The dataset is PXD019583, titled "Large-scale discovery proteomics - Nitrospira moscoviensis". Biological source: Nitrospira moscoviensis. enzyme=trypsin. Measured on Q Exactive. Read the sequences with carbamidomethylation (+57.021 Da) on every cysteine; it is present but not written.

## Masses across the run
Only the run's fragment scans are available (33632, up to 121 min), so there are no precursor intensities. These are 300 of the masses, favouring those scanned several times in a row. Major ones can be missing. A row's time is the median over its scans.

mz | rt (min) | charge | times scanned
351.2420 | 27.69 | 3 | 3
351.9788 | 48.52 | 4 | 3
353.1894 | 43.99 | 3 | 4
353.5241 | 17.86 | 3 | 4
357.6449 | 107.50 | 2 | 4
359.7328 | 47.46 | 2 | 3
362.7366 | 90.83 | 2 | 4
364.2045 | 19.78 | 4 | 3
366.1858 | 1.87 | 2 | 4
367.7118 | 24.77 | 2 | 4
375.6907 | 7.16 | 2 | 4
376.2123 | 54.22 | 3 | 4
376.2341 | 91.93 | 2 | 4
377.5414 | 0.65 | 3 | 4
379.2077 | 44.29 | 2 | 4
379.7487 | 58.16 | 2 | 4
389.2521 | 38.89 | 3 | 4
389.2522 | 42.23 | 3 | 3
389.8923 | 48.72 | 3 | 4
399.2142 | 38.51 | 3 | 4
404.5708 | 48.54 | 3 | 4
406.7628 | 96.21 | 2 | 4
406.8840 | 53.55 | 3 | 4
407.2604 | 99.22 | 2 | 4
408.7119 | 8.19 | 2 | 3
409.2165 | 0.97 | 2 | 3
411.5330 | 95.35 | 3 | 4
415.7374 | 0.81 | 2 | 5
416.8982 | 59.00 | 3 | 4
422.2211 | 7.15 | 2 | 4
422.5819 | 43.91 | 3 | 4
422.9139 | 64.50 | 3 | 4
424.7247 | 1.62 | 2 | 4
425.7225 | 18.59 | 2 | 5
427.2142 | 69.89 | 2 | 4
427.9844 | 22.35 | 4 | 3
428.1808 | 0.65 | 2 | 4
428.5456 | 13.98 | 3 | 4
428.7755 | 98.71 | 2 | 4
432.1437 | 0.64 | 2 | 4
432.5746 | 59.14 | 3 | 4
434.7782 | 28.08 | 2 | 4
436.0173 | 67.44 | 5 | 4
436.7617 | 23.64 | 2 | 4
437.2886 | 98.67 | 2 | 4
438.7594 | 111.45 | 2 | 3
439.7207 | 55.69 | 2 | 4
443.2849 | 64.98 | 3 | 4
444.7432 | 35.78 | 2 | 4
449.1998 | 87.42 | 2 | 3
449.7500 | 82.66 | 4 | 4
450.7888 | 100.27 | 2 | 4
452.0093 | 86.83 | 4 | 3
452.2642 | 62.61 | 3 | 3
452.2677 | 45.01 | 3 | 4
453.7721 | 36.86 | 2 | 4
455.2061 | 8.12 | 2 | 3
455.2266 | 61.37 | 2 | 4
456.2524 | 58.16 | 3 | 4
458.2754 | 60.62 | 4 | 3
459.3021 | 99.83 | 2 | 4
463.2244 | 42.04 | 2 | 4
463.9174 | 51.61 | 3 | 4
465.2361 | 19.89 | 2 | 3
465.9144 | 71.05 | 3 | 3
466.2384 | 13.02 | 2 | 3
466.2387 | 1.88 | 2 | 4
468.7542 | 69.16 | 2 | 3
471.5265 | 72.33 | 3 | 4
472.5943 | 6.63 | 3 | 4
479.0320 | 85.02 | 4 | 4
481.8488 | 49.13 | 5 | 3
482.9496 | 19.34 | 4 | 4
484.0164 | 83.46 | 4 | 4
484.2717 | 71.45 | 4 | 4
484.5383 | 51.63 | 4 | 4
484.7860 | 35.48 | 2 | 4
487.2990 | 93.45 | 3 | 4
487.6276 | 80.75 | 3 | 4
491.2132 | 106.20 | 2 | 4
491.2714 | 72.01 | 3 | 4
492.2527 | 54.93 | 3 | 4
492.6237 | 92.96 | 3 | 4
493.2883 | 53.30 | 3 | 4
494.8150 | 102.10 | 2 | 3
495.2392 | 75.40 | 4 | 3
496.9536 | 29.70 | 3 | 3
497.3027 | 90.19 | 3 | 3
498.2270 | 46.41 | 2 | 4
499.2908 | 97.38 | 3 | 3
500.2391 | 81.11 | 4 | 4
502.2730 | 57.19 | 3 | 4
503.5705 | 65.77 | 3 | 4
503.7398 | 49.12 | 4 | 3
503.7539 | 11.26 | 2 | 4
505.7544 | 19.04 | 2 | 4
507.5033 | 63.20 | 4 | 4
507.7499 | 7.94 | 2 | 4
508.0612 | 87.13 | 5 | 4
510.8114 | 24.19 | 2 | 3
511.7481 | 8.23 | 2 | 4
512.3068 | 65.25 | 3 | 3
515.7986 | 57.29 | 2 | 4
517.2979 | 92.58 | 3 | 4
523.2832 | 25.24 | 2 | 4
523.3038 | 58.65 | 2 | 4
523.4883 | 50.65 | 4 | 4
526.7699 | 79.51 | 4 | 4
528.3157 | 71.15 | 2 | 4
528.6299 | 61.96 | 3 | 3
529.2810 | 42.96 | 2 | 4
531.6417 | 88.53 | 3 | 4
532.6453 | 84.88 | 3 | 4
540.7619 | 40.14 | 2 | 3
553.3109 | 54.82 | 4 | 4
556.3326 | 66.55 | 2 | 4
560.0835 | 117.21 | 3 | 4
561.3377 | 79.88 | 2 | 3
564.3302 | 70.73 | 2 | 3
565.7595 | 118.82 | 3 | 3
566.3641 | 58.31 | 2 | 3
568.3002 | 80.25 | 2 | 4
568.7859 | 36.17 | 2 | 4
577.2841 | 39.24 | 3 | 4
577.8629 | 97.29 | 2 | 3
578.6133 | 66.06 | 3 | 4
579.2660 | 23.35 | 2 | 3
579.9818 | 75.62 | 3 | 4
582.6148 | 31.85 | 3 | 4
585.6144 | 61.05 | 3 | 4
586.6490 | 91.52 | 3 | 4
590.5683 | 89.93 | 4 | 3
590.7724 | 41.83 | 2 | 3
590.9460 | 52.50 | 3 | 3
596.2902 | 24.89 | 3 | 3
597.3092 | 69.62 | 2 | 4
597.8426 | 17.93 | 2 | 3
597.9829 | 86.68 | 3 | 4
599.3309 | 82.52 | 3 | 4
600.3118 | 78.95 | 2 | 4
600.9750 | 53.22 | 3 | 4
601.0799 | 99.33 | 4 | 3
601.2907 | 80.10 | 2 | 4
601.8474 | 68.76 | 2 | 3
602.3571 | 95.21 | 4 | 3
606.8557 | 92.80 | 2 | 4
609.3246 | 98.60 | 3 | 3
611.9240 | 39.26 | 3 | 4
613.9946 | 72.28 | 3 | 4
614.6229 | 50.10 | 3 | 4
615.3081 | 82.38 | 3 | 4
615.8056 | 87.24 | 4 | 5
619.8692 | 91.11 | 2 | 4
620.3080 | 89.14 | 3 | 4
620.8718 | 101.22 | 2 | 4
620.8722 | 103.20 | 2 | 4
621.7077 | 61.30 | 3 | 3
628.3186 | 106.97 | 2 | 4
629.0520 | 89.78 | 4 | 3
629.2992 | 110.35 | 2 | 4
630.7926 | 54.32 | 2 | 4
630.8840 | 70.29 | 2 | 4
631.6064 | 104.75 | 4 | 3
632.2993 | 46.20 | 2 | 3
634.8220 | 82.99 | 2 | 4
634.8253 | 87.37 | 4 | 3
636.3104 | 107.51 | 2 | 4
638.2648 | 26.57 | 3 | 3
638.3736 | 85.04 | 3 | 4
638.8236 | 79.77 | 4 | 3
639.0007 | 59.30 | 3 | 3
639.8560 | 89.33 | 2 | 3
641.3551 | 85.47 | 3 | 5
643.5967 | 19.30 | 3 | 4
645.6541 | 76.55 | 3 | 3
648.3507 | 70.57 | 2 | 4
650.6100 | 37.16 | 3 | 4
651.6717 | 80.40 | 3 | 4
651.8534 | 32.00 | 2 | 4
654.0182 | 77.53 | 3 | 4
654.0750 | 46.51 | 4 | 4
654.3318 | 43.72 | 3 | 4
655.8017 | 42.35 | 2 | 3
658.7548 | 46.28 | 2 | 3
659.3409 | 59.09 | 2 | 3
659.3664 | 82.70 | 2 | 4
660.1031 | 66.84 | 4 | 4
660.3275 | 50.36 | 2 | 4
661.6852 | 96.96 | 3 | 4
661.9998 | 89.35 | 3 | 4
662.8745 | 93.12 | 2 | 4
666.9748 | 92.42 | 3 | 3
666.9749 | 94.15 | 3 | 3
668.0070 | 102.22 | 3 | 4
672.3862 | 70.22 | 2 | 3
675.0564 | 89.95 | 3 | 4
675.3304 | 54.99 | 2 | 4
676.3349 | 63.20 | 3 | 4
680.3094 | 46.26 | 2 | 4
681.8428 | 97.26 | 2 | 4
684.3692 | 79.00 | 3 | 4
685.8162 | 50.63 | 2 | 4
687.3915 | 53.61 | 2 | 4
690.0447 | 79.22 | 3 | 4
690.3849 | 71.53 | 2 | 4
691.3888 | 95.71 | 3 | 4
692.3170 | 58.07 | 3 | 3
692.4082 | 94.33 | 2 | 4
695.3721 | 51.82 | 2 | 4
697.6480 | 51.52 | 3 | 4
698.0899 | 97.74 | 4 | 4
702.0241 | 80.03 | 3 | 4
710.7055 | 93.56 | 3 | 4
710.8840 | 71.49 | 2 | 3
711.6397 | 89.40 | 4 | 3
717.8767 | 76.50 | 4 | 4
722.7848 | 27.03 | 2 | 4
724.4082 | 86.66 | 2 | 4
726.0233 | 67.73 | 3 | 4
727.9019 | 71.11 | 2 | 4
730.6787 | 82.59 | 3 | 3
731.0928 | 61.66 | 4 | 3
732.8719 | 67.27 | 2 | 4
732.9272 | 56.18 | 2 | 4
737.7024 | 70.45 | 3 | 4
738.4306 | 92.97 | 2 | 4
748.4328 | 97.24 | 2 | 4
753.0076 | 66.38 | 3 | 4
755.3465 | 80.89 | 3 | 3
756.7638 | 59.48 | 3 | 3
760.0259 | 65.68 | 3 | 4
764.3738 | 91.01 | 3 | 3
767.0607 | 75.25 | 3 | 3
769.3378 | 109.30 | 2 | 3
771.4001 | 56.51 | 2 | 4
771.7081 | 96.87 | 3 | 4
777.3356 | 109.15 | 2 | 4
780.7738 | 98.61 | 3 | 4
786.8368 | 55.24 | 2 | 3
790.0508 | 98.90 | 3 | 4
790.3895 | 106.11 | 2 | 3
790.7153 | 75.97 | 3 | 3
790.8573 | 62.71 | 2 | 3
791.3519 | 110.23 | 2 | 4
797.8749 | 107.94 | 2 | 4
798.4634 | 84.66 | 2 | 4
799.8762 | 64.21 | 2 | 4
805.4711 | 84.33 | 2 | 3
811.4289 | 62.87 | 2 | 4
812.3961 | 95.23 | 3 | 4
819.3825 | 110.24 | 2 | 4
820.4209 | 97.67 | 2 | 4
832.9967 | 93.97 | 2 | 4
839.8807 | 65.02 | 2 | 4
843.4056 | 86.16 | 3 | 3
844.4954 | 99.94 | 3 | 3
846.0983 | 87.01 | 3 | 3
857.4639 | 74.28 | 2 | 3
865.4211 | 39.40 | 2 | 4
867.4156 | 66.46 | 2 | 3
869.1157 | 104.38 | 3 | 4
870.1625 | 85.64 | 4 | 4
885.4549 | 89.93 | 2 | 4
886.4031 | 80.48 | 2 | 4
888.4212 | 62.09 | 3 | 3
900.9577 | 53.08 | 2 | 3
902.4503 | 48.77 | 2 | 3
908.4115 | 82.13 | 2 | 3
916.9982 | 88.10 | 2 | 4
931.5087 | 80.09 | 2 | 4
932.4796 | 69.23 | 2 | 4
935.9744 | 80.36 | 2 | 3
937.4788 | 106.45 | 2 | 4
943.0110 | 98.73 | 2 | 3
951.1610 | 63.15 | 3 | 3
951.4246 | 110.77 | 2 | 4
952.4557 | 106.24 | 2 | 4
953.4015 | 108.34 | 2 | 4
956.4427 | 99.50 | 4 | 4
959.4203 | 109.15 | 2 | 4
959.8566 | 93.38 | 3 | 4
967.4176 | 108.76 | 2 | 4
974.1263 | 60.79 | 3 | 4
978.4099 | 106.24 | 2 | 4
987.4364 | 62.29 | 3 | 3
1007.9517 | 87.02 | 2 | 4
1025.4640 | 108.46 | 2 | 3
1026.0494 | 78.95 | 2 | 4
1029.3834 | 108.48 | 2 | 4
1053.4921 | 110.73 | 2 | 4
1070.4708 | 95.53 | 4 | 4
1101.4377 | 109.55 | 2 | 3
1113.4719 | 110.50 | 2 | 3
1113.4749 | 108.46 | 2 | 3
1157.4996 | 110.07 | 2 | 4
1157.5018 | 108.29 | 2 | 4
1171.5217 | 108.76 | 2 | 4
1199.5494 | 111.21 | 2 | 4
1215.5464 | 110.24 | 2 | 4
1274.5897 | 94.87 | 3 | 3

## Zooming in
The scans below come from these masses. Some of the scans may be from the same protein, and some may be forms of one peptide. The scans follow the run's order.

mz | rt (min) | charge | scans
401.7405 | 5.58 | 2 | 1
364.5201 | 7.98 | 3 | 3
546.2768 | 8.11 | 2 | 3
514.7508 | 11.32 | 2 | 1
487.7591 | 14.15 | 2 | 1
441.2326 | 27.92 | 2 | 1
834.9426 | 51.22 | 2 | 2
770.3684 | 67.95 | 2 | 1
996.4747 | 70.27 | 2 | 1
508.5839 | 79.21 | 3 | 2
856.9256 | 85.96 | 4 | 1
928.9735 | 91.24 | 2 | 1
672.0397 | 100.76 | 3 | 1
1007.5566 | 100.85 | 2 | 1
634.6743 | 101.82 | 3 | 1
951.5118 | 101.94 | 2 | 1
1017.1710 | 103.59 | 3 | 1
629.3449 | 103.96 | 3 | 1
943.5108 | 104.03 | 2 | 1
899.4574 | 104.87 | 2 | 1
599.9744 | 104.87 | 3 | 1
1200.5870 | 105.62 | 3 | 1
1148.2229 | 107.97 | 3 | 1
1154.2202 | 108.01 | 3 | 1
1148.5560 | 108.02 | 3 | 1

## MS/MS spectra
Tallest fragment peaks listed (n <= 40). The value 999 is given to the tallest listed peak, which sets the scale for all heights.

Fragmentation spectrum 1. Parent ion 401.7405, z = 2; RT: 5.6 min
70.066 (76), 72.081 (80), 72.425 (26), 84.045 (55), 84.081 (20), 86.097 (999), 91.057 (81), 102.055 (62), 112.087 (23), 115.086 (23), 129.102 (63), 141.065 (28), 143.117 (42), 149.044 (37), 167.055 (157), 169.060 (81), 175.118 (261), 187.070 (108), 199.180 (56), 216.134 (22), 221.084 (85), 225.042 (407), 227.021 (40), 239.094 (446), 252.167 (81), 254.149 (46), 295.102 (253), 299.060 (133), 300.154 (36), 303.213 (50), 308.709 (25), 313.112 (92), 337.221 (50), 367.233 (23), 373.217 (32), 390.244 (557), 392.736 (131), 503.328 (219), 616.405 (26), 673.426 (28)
Top candidate: EGLISKR
How sure: confident
Annotated peaks:
84.045: E-H2O immonium
84.081: K-NH3 immonium
86.097: L/I immonium
102.055: a1
112.087: R-NH3 immonium
169.060: b2-H2O
175.118: y1
187.070: b2
216.134: internal SK
252.167: y4++
300.154: b3
303.213: y2
308.709: y5++
337.221: y6++
373.217: y3-NH3
390.244: y3
392.736: precursor-H2O++
503.328: y4
616.405: y5
673.426: y6

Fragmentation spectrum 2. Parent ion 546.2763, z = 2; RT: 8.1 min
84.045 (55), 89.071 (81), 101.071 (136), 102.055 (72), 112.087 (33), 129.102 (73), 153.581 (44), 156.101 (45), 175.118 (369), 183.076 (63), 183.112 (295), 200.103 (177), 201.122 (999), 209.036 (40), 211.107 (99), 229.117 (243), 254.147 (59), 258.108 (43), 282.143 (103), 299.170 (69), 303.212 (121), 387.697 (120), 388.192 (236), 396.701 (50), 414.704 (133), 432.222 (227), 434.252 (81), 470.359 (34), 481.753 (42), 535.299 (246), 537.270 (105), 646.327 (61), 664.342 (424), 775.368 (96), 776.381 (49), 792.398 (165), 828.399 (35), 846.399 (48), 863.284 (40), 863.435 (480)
Top candidate: EVAQETMKR
How sure: confident
Annotated peaks:
84.045: E-H2O immonium
101.071: Q immonium
102.055: a1
112.087: R-NH3 immonium
175.118: y1
200.103: internal AQ
201.122: a2
211.107: b2-H2O
229.117: b2
258.108: internal QE
282.143: b3-H2O
299.170: internal VAQ
303.212: y2
387.697: y6-H2O++
388.192: y6-NH3++
396.701: y6++
432.222: y7++
434.252: y3
481.753: y8++
535.299: y4
537.270: precursor-H2O++
646.327: y5-H2O
664.342: y5
775.368: y6-NH3
792.398: y6
863.435: y7

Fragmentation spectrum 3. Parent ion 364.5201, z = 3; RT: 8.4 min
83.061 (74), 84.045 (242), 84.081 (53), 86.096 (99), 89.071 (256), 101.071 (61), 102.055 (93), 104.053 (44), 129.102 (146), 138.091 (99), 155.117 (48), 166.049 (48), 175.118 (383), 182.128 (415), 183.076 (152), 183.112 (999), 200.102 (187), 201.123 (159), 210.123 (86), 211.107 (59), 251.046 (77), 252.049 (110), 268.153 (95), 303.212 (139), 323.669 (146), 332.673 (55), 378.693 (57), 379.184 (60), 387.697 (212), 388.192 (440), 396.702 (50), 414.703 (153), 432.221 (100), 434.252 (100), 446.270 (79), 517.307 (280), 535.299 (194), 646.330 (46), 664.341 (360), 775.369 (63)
The same neutral mass as scan 2, in a different charge state and at about the same time. Recurring here: scan 2's y1, y2, y3, y4, y5, y6++ and y7++.
Top candidate: EVAQETMKR
How sure: confident
Annotated peaks:
84.045: E-H2O immonium
84.081: K-NH3 immonium
101.071: Q immonium
102.055: a1
104.053: M immonium
175.118: y1
200.102: internal AQ
201.123: a2
211.107: b2-H2O
268.153: y4++
303.212: y2
323.669: y5-H2O++
332.673: y5++
387.697: y6-H2O++
388.192: y6-NH3++
396.702: y6++
432.221: y7++
434.252: y3
535.299: y4
646.330: y5-H2O
664.341: y5
775.369: y6-NH3

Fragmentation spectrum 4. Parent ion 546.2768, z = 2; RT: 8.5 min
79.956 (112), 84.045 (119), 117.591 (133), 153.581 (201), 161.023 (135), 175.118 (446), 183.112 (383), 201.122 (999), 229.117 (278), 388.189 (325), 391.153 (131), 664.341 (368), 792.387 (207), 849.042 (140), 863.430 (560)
Same precursor as scan 2 and at about the same time. Recurring here: that scan's b2, y1, y5, y6 and y7.
Top candidate: EVAQETMKR
How sure: confident
Annotated peaks:
84.045: E-H2O immonium
175.118: y1
201.122: a2
229.117: b2
388.189: y6-NH3++
664.341: y5
792.387: y6
863.430: y7

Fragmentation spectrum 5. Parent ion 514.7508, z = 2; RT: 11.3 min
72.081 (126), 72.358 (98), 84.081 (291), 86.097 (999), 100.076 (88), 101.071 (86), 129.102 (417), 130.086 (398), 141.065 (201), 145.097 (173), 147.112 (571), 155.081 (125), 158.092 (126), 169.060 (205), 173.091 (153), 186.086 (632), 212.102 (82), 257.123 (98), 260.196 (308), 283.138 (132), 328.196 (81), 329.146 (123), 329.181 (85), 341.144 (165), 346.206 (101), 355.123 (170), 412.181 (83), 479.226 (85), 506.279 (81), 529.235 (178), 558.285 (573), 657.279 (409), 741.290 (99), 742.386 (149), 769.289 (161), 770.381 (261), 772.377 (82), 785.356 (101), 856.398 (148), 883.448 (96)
Top candidate: ANADVPDQAK
How sure: confident
Annotated peaks:
72.081: V immonium
84.081: K-NH3 immonium
101.071: Q immonium
129.102: y1-H2O
130.086: y1-NH3
147.112: y1
158.092: a2
169.060: b2-NH3
186.086: b2
257.123: b3
328.196: y3-H2O
329.181: y6++
341.144: internal PDQ
346.206: y3
355.123: b4-NH3
412.181: internal PDQA
558.285: y5
772.377: y7

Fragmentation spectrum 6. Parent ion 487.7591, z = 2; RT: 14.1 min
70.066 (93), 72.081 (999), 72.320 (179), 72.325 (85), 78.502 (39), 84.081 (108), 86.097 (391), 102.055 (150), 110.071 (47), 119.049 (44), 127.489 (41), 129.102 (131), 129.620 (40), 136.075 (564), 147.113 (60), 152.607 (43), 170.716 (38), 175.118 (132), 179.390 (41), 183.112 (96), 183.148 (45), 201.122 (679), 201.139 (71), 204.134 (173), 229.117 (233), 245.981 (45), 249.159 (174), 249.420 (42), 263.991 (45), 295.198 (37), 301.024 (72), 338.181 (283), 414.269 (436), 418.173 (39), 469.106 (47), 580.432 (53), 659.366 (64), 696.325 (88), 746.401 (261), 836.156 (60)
Top candidate: VESGSTPLGK
How sure: confident
Annotated peaks:
70.066: P immonium
72.081: V immonium
84.081: K-NH3 immonium
86.097: L/I immonium
102.055: E immonium
129.102: y1-H2O
147.113: y1
201.122: a2
204.134: y2
229.117: b2
249.159: y5-H2O++
414.269: y4
659.366: y7
746.401: y8

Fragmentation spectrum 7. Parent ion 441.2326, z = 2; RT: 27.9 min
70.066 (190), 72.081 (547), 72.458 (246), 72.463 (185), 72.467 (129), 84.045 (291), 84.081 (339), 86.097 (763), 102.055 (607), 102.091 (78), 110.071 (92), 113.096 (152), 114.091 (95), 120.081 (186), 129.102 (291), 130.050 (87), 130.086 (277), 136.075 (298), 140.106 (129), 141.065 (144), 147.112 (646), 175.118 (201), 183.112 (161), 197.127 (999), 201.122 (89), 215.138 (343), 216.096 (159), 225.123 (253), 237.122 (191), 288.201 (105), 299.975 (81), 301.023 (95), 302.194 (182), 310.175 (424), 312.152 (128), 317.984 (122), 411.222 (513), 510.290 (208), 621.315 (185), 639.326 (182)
Top candidate: ELEVTYK
How sure: confident
Annotated peaks:
72.081: V immonium
84.045: E-H2O immonium
84.081: K-NH3 immonium
86.097: L/I immonium
102.055: a1
129.102: y1-H2O
130.086: y1-NH3
136.075: Y immonium
147.112: y1
183.112: internal VT-H2O
201.122: internal VT
215.138: a2
225.123: b2-H2O
310.175: y2
411.222: y3
510.290: y4
639.326: y5

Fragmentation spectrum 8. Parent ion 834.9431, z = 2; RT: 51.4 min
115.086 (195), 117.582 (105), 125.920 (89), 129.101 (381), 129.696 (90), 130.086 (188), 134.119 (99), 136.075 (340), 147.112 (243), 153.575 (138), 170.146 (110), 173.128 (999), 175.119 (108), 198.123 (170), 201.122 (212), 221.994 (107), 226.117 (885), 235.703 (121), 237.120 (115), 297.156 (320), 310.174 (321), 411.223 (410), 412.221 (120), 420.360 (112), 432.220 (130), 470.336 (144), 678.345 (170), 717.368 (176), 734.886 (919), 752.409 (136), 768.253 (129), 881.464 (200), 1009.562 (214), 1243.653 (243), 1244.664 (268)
Against scan 7, this peptide measures about 787.42 Da heavier. Shared peaks include that scan's y1, y2 and y3.
Top candidate: TVPQAYKELEVTYK
How sure: confident
Annotated peaks:
129.101: y1-H2O
130.086: y1-NH3
136.075: Y immonium
147.112: y1
173.128: a2
198.123: internal PQ-CO
201.122: b2
226.117: internal PQ
297.156: internal PQA
310.174: y2
411.223: y3
734.886: y12++
752.409: y6
881.464: y7
1009.562: y8
1243.653: y10
1244.664: y10 isotope

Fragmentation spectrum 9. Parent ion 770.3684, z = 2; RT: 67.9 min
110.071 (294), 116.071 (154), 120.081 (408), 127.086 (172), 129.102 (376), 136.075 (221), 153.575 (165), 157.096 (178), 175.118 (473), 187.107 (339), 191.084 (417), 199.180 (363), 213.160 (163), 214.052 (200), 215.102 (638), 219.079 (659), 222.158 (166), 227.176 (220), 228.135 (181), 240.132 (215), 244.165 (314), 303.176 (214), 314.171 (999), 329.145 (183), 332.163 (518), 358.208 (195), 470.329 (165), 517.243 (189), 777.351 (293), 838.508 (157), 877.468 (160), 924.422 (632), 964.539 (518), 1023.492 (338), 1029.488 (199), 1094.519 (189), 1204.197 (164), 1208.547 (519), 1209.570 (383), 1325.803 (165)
Top candidate: M[+15.9949]AINAVFSSWNGAR
How sure: confident
Annotated peaks:
120.081: F immonium
175.118: y1
191.084: a2
219.079: b2
303.176: y3
332.163: b3
517.243: b5
777.351: y7
924.422: y8
1023.492: y9
1094.519: y10

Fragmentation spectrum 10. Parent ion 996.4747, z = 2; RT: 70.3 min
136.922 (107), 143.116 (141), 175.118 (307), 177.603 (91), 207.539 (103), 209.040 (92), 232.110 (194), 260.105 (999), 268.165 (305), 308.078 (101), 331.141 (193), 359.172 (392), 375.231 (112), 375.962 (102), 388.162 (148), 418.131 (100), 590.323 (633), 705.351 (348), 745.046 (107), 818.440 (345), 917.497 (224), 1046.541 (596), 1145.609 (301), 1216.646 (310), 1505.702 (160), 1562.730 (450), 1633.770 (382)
Top candidate: VCVAGCEAVEVIDSQTVR
How sure: confident
Annotated peaks:
175.118: y1
232.110: a2
260.105: b2
331.141: internal CVA
359.172: b3
375.231: y3
388.162: internal CVAG
590.323: y5
705.351: y6
818.440: y7
917.497: y8
1046.541: y9
1145.609: y10
1216.646: y11
1505.702: y13
1562.730: y14
1633.770: y15

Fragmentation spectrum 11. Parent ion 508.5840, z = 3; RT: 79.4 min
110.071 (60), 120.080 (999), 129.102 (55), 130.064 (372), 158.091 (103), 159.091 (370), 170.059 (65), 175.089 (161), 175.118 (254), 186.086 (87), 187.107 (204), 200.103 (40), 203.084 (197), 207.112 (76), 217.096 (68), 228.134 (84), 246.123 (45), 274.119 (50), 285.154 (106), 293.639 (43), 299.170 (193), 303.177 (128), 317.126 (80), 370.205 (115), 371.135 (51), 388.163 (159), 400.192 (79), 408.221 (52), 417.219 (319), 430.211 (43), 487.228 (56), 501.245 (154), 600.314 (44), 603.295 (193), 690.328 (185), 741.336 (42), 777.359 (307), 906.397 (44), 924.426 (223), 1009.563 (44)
Compared with scan 9, this peptide measures about 15.99 Da lighter. Shared peaks include that scan's y1, y3, y7 and y8. Moved by the same mass: that scan's b2 to 203.084, b5 to 501.245.
Top candidate: MAINAVFSSWNGAR
How sure: confident
Annotated peaks:
120.080: F immonium
158.091: y1-NH3
159.091: W immonium
175.089: a2
175.118: y1
186.086: internal NA
203.084: b2
228.134: internal IN
246.123: internal SW-CO
274.119: internal SW
285.154: internal NAV
293.639: y5-NH3++
299.170: internal AIN
303.177: y3
370.205: internal AINA
400.192: y4-NH3
417.219: y4
430.211: b4
501.245: b5
600.314: b6
603.295: y5
690.328: y6
777.359: y7
924.426: y8

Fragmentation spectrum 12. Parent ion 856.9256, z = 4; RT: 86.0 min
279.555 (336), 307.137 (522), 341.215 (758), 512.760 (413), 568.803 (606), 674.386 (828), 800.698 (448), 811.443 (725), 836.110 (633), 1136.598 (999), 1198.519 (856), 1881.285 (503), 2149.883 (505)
Top candidate: FSPIHEAHLPEVDGLYFGGGYPEVHAEVLSR selected as M+2
How sure: possible
Annotated peaks:
568.803: y10++
674.386: y6
811.443: y7
1136.598: y10

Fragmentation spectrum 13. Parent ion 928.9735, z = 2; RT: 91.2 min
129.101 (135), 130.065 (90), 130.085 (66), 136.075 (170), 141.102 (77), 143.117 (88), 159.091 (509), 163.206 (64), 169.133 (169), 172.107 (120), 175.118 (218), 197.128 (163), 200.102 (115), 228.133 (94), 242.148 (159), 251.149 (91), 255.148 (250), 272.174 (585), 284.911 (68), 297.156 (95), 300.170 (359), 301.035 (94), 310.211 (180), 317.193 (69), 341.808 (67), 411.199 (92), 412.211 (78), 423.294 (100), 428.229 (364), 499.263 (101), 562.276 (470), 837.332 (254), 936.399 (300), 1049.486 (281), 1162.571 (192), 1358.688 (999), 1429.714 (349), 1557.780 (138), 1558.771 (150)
Top candidate: WLQAPVLLVCDAGGMAR
How sure: confident
Annotated peaks:
159.091: W immonium
169.133: internal PV-CO
172.107: internal QA-CO
175.118: y1
197.128: internal PV
200.102: internal QA
242.148: internal LQ
272.174: a2
297.156: internal QAP
300.170: b2
310.211: internal PVL
411.199: b3-NH3
423.294: internal PVLL
428.229: b3
499.263: b4
562.276: y6
837.332: y8
936.399: y9
1049.486: y10
1162.571: y11
1358.688: y13
1429.714: y14
1557.780: y15
1558.771: y15 isotope

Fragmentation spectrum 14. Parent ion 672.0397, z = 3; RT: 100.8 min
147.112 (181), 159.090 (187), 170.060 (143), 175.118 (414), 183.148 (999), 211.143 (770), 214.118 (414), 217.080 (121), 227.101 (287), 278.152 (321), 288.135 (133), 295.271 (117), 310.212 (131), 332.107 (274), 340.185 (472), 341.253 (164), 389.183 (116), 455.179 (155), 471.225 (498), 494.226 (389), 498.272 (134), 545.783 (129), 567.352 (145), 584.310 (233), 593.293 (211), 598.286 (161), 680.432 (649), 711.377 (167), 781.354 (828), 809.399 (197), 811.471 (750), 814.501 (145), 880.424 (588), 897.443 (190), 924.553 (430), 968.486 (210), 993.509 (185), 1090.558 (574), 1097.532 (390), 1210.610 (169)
Top candidate: KIVPEIMIPLVGMVSEMK
How sure: confident
Annotated peaks:
147.112: y1
211.143: b4-NH3++
217.080: internal SE
227.101: internal PE
278.152: y2
288.135: internal VGM
310.212: internal IVP
340.185: internal PEI
341.253: b3
389.183: y3-H2O
471.225: internal PEIM
494.226: y4
498.272: internal PLVGM
545.783: y10++
567.352: b5
584.310: internal PEIMI
593.293: y5
680.432: b6
781.354: y7
811.471: b7
880.424: y8
924.553: b8
993.509: y9
1090.558: y10

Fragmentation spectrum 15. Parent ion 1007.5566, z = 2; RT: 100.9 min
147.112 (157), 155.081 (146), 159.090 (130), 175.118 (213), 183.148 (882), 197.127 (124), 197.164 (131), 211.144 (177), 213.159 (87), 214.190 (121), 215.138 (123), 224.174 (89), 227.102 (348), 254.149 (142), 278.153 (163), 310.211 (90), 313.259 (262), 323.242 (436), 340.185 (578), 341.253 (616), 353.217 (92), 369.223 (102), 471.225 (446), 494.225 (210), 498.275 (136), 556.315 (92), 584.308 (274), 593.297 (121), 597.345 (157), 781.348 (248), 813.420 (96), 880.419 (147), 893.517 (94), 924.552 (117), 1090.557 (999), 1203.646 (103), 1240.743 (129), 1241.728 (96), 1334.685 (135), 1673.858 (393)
The same neutral mass as scan 14, in a different charge state and at about the same time. Recurring here: that scan's b8, y1, y2, y4, y5, y7, y8 and y10.
Top candidate: KIVPEIMIPLVGMVSEMK
How sure: confident
Annotated peaks:
147.112: y1
183.148: internal IP-CO
197.127: internal VP
211.144: internal IP
213.159: internal IV
214.190: a2
224.174: b2-H2O
227.102: internal PE
278.153: y2
310.211: internal IVP
313.259: a3
323.242: b3-H2O
340.185: internal PEI
341.253: b3
471.225: internal PEIM
494.225: y4
498.275: internal PLVGM
584.308: internal PEIMI
593.297: y5
781.348: y7
880.419: y8
924.552: b8
1090.557: y10
1203.646: y11
1334.685: y12
1673.858: y15

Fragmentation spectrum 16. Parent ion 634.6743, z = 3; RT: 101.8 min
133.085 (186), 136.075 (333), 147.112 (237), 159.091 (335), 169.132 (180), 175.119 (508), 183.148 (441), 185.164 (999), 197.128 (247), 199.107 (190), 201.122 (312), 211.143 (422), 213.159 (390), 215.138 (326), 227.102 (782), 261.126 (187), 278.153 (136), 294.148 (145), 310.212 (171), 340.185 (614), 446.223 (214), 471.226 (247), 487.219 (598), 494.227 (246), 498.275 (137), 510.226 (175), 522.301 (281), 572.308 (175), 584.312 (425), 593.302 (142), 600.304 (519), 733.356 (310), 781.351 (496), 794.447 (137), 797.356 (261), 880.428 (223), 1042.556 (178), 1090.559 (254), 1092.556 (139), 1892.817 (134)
Relative to scan 14, the neutral mass is about 112.10 Da lighter. Recurring here: that scan's y1, y2, y4, y5, y7, y8 and y10.
Top candidate: IVPEIM[+15.9949]IPLVGMVSEMK
How sure: confident
Annotated peaks:
147.112: y1
185.164: a2
213.159: b2
261.126: y2-NH3
278.153: y2
310.212: b3
340.185: internal PEI
487.219: internal PEIM[+15.9949]
494.227: y4
498.275: internal PLVGM
593.302: y5
600.304: internal PEIM[+15.9949]I
781.351: y7
794.447: b7-H2O
880.428: y8
1090.559: y10

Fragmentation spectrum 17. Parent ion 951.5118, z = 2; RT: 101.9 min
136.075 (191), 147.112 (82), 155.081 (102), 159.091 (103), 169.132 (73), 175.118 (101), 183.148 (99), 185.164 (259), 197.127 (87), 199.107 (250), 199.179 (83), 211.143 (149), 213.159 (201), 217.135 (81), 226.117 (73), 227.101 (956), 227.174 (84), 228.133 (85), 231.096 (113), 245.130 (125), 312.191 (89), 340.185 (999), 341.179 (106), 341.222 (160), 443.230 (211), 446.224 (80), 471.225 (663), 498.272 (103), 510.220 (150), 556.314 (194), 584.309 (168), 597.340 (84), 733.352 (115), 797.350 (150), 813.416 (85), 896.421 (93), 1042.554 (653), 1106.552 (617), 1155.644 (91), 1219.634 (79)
Top candidate: IVPEIMIPLVGMVSEM[+15.9949]K
How sure: probable
Annotated peaks:
147.112: y1
185.164: a2
213.159: b2
446.224: y4-CH4SO
510.220: y4
733.352: y7-CH4SO
797.350: y7
896.421: y8
1042.554: y10-CH4SO
1106.552: y10
1155.644: y11-CH4SO
1219.634: y11

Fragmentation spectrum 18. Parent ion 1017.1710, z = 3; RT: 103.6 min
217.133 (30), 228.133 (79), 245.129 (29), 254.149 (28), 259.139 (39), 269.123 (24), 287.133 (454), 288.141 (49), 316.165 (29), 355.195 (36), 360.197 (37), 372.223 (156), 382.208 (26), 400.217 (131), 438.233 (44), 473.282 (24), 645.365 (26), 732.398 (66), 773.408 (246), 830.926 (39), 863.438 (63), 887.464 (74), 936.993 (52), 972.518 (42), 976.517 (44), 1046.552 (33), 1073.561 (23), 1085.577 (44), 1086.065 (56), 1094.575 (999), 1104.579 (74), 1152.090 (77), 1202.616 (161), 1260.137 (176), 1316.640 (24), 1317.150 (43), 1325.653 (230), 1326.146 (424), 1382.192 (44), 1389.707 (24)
Top candidate: TANIMDTDPFAVLDREGVGALMSTAIAGGR
How sure: confident
Annotated peaks:
228.133: internal NI
245.129: internal IM
259.139: a3
269.123: b3-H2O
287.133: b3
316.165: internal PFA
360.197: y4
372.223: a4
382.208: b4-H2O
400.217: b4
473.282: y5
645.365: y7
732.398: y8
773.408: y16++
830.926: y17++
863.438: y9
887.464: y18++
936.993: y19++
972.518: y20++
976.517: y10
1085.577: y22-H2O++
1086.065: y22-NH3++
1094.575: y22++
1104.579: y12
1152.090: y23++
1202.616: y24++
1260.137: y25++
1316.640: y26-H2O++
1317.150: y26-H2O++ isotope
1325.653: y26++
1326.146: y26++ isotope
1382.192: y27++
1389.707: y15

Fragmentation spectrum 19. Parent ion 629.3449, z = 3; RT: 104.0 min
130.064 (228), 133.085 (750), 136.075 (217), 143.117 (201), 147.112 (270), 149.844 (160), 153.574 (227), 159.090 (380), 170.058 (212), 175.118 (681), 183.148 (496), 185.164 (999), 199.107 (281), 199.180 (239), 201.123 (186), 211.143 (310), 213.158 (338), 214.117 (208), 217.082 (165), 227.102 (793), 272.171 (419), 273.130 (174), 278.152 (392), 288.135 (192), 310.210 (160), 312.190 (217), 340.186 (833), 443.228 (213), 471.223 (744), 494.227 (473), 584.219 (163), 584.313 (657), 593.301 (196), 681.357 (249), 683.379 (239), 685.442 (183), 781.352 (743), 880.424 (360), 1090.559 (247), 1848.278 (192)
Against scan 16, this peptide measures about 15.99 Da lighter. Shared peaks include scan 16's b3, y1, y2, y4, y5, y7, y8 and y10.
Top candidate: IVPEIMIPLVGMVSEMK
How sure: confident
Annotated peaks:
147.112: y1
185.164: a2
213.158: b2
278.152: y2
288.135: internal VGM
310.210: b3
340.186: internal PEI
471.223: internal PEIM
494.227: y4
593.301: y5
681.357: internal PEIMIP
683.379: b6
781.352: y7
880.424: y8
1090.559: y10

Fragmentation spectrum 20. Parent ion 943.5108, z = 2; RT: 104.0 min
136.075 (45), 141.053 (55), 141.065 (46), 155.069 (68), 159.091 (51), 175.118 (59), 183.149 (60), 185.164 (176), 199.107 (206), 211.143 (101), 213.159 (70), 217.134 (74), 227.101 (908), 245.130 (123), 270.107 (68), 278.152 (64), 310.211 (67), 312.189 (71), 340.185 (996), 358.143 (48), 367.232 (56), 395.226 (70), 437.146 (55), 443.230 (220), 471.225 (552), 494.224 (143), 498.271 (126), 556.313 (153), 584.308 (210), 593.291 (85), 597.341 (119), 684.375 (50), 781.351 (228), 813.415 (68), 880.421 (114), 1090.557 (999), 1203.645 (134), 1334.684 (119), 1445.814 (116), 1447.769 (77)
Same neutral mass as scan 19, in a different charge state and at about the same time. Shared peaks include that scan's b2, b3, y2, y4, y5, y7, y8 and y10.
Top candidate: IVPEIMIPLVGMVSEMK
How sure: confident
Annotated peaks:
185.164: a2
213.159: b2
278.152: y2
310.211: b3
340.185: internal PEI
367.232: internal PLVG
471.225: internal PEIM
494.224: y4
498.271: internal PLVGM
584.308: internal PEIMI
593.291: y5
597.341: internal PLVGMV
781.351: y7
880.421: y8
1090.557: y10
1203.645: y11
1334.684: y12
1447.769: y13

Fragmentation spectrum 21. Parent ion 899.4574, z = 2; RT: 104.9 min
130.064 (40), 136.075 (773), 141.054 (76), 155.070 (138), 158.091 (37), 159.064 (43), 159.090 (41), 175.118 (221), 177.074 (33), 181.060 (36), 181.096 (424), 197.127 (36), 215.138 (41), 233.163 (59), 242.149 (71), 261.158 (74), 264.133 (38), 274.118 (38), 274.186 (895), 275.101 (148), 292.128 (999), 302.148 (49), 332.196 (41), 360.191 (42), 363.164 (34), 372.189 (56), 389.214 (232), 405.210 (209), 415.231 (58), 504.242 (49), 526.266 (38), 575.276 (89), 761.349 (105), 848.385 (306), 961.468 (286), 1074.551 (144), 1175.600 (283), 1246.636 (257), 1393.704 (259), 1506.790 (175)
Top candidate: YQLFATLLSWADDVR
How sure: confident
Annotated peaks:
136.075: Y immonium
158.091: y1-NH3
159.090: W immonium
175.118: y1
197.127: internal TL-H2O
215.138: internal TL
233.163: internal LF-CO
242.149: internal QL
261.158: internal LF
264.133: a2
274.118: b2-H2O
274.186: y2
275.101: b2-NH3
292.128: b2
332.196: internal LFA
372.189: y3-NH3
389.214: y3
405.210: b3
504.242: y4
575.276: y5
761.349: y6
848.385: y7
961.468: y8
1074.551: y9
1175.600: y10
1246.636: y11
1393.704: y12
1506.790: y13

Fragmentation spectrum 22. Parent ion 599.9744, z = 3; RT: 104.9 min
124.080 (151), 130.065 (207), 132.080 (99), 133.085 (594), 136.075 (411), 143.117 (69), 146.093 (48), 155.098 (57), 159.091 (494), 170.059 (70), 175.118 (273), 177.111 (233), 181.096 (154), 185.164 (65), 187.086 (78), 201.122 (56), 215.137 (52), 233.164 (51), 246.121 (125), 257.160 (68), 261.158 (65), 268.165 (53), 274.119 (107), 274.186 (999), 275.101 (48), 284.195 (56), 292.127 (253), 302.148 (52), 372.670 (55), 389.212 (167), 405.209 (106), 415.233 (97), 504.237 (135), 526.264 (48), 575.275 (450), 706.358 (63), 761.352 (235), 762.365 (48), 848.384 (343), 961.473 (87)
The same neutral mass as scan 21, in a different charge state and at about the same time. The peaks in common include scan 21's y1, y2, y3, y4, y5, y6, y7 and y8.
Top candidate: YQLFATLLSWADDVR
How sure: confident
Annotated peaks:
136.075: Y immonium
159.091: W immonium
175.118: y1
201.122: internal LS
215.137: internal TL
233.164: internal LF-CO
257.160: y2-NH3
261.158: internal LF
274.119: b2-H2O
274.186: y2
275.101: b2-NH3
292.127: b2
372.670: y6-NH3++
389.212: y3
405.209: b3
504.237: y4
575.275: y5
706.358: b6-H2O
761.352: y6
848.384: y7
961.473: y8

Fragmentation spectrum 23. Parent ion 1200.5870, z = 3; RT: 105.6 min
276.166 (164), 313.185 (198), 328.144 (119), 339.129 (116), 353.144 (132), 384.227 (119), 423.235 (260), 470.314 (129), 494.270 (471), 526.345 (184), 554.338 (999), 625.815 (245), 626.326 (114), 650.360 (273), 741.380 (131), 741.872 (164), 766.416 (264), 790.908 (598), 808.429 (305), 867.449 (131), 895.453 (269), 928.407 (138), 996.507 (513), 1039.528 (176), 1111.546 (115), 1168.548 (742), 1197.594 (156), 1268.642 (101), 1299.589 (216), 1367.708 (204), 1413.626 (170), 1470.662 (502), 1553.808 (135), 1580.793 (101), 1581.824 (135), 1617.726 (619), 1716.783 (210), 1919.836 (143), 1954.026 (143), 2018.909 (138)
Top candidate: RLNGIPDSWGTAVNVVAMVFGNMGDTSGTGVAFTR selected as M+2
How sure: confident
Annotated peaks:
276.166: y2
313.185: internal VNV
423.235: y3
494.270: y4
526.345: a5
554.338: b5
625.815: b12-H2O++
650.360: y6
741.380: b14++
766.416: b7
790.908: b15++
808.429: y8
867.449: b17-NH3++
895.453: y9
996.507: y10
1039.528: b9
1111.546: y11
1168.548: y12
1197.594: b11
1268.642: b12
1299.589: y13
1367.708: b13
1413.626: y14
1470.662: y15
1580.793: b15
1617.726: y16
1716.783: y17

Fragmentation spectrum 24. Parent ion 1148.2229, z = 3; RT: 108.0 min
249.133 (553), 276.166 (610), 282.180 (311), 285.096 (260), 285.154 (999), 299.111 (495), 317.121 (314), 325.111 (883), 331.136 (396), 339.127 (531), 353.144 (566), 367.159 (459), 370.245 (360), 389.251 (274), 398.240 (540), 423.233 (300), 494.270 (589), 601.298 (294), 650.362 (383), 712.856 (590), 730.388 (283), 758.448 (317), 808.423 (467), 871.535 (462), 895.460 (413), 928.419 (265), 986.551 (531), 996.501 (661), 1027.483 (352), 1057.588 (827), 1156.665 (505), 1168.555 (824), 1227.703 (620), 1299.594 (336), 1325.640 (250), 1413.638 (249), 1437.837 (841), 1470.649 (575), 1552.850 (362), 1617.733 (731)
Top candidate: LNGIPDSWGTAVNVVAMVFGNMGDTSGTGVAFTR selected as M+1
How sure: probable
Annotated peaks:
276.166: y2
285.154: b3
331.136: internal SWG
370.245: a4
398.240: b4
423.233: y3
494.270: y4
650.362: y6
808.423: y8
895.460: y9
996.501: y10
1168.555: y12
1299.594: y13
1325.640: b13
1413.638: y14
1470.649: y15
1617.733: y16

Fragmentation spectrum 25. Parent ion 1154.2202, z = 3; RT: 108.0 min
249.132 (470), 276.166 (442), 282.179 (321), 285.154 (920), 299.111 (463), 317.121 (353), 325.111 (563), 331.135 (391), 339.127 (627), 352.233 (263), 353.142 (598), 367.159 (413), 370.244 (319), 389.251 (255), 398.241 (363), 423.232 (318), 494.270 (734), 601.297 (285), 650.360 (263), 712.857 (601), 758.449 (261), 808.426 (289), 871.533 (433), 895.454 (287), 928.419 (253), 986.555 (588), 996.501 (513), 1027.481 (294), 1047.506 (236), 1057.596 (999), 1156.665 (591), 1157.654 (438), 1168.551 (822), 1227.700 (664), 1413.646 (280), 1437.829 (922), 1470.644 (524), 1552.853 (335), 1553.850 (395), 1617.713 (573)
Top candidate: LNGIPDSWGTAVNVVAM[+15.9949]VFGNMGDTSGTGVAFTR selected as M+3
How sure: probable
Annotated peaks:
276.166: y2
285.154: b3
331.135: internal SWG
370.244: a4
398.241: b4
423.232: y3
494.270: y4
650.360: y6
808.426: y8
895.454: y9
996.501: y10
1168.551: y12
1413.646: y14
1470.644: y15
1617.713: y16

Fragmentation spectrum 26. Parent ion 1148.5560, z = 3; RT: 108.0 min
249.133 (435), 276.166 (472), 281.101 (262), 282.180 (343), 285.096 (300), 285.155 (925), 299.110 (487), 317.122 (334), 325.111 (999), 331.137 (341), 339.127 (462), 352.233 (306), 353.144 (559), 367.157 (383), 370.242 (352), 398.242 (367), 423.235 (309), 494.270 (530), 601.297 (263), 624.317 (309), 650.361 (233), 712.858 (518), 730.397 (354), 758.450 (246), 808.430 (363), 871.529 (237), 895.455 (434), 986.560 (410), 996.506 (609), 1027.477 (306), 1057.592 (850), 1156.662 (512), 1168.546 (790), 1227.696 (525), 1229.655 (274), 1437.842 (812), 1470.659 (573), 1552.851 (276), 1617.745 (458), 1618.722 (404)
Top candidate: LNGIPDSWGTAVNVVAMVFGNMGDTSGTGVAFTR selected as M+2
How sure: probable
Annotated peaks:
276.166: y2
285.155: b3
331.137: internal SWG
370.242: a4
398.242: b4
423.235: y3
494.270: y4
650.361: y6
808.430: y8
895.455: y9
996.506: y10
1168.546: y12
1470.659: y15
1617.745: y16

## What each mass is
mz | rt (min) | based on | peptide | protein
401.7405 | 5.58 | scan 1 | EGLISKR | ppdK
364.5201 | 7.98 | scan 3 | EVAQETMKR | ppdK
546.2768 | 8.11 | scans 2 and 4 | EVAQETMKR | ppdK
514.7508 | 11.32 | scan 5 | ANADVPDQAK | ppdK
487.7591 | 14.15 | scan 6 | VESGSTPLGK | ppdK
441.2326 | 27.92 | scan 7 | ELEVTYK | ppdK
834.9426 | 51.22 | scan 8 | TVPQAYKELEVTYK | ppdK
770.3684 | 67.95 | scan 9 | M[+15.9949]AINAVFSSWNGAR | ppdK
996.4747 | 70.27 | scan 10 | VCVAGCEAVEVIDSQTVR | ppdK
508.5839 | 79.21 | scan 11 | MAINAVFSSWNGAR | ppdK
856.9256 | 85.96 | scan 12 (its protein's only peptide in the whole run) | FSPIHEAHLPEVDGLYFGGGYPEVHAEVLSR selected as M+2 (uncertain) | cobB, if the peptide is right (rests on one peptide)
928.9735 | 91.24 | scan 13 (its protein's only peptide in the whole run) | WLQAPVLLVCDAGGMAR | cobB (rests on one peptide)
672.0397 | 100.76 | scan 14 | KIVPEIMIPLVGMVSEMK | ppdK
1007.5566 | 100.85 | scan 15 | KIVPEIMIPLVGMVSEMK | ppdK
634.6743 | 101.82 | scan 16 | IVPEIM[+15.9949]IPLVGMVSEMK | ppdK
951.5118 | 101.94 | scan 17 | IVPEIMIPLVGMVSEM[+15.9949]K | ppdK
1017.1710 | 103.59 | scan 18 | TANIMDTDPFAVLDREGVGALMSTAIAGGR | ppdK
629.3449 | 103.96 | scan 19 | IVPEIMIPLVGMVSEMK | ppdK
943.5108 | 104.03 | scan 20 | IVPEIMIPLVGMVSEMK | ppdK
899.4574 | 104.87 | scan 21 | YQLFATLLSWADDVR | ppdK
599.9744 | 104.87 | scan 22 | YQLFATLLSWADDVR | ppdK
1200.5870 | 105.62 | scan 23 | RLNGIPDSWGTAVNVVAMVFGNMGDTSGTGVAFTR selected as M+2 | ppdK
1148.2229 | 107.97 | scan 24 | LNGIPDSWGTAVNVVAMVFGNMGDTSGTGVAFTR selected as M+1 | ppdK
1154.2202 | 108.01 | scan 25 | LNGIPDSWGTAVNVVAM[+15.9949]VFGNMGDTSGTGVAFTR selected as M+3 | ppdK
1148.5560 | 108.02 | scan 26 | LNGIPDSWGTAVNVVAMVFGNMGDTSGTGVAFTR selected as M+2 | ppdK

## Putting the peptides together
- Scans 1, 2, 3, 4, 5, 6, 7, 8, 9, 10, 11, 14, 15, 16, 17, 18, 19, 20, 21, 22, 23, 24, 25 and 26: 14 peptides of Pyruvate, phosphate dikinase (ppdK, A0A0K2GF53). These scans cover residues 210-223, 229-263, 301-314, 360-366, 389-398, 470-487, 536-550, 556-565, 723-740, 748-756 and 816-845 of its 935 residues.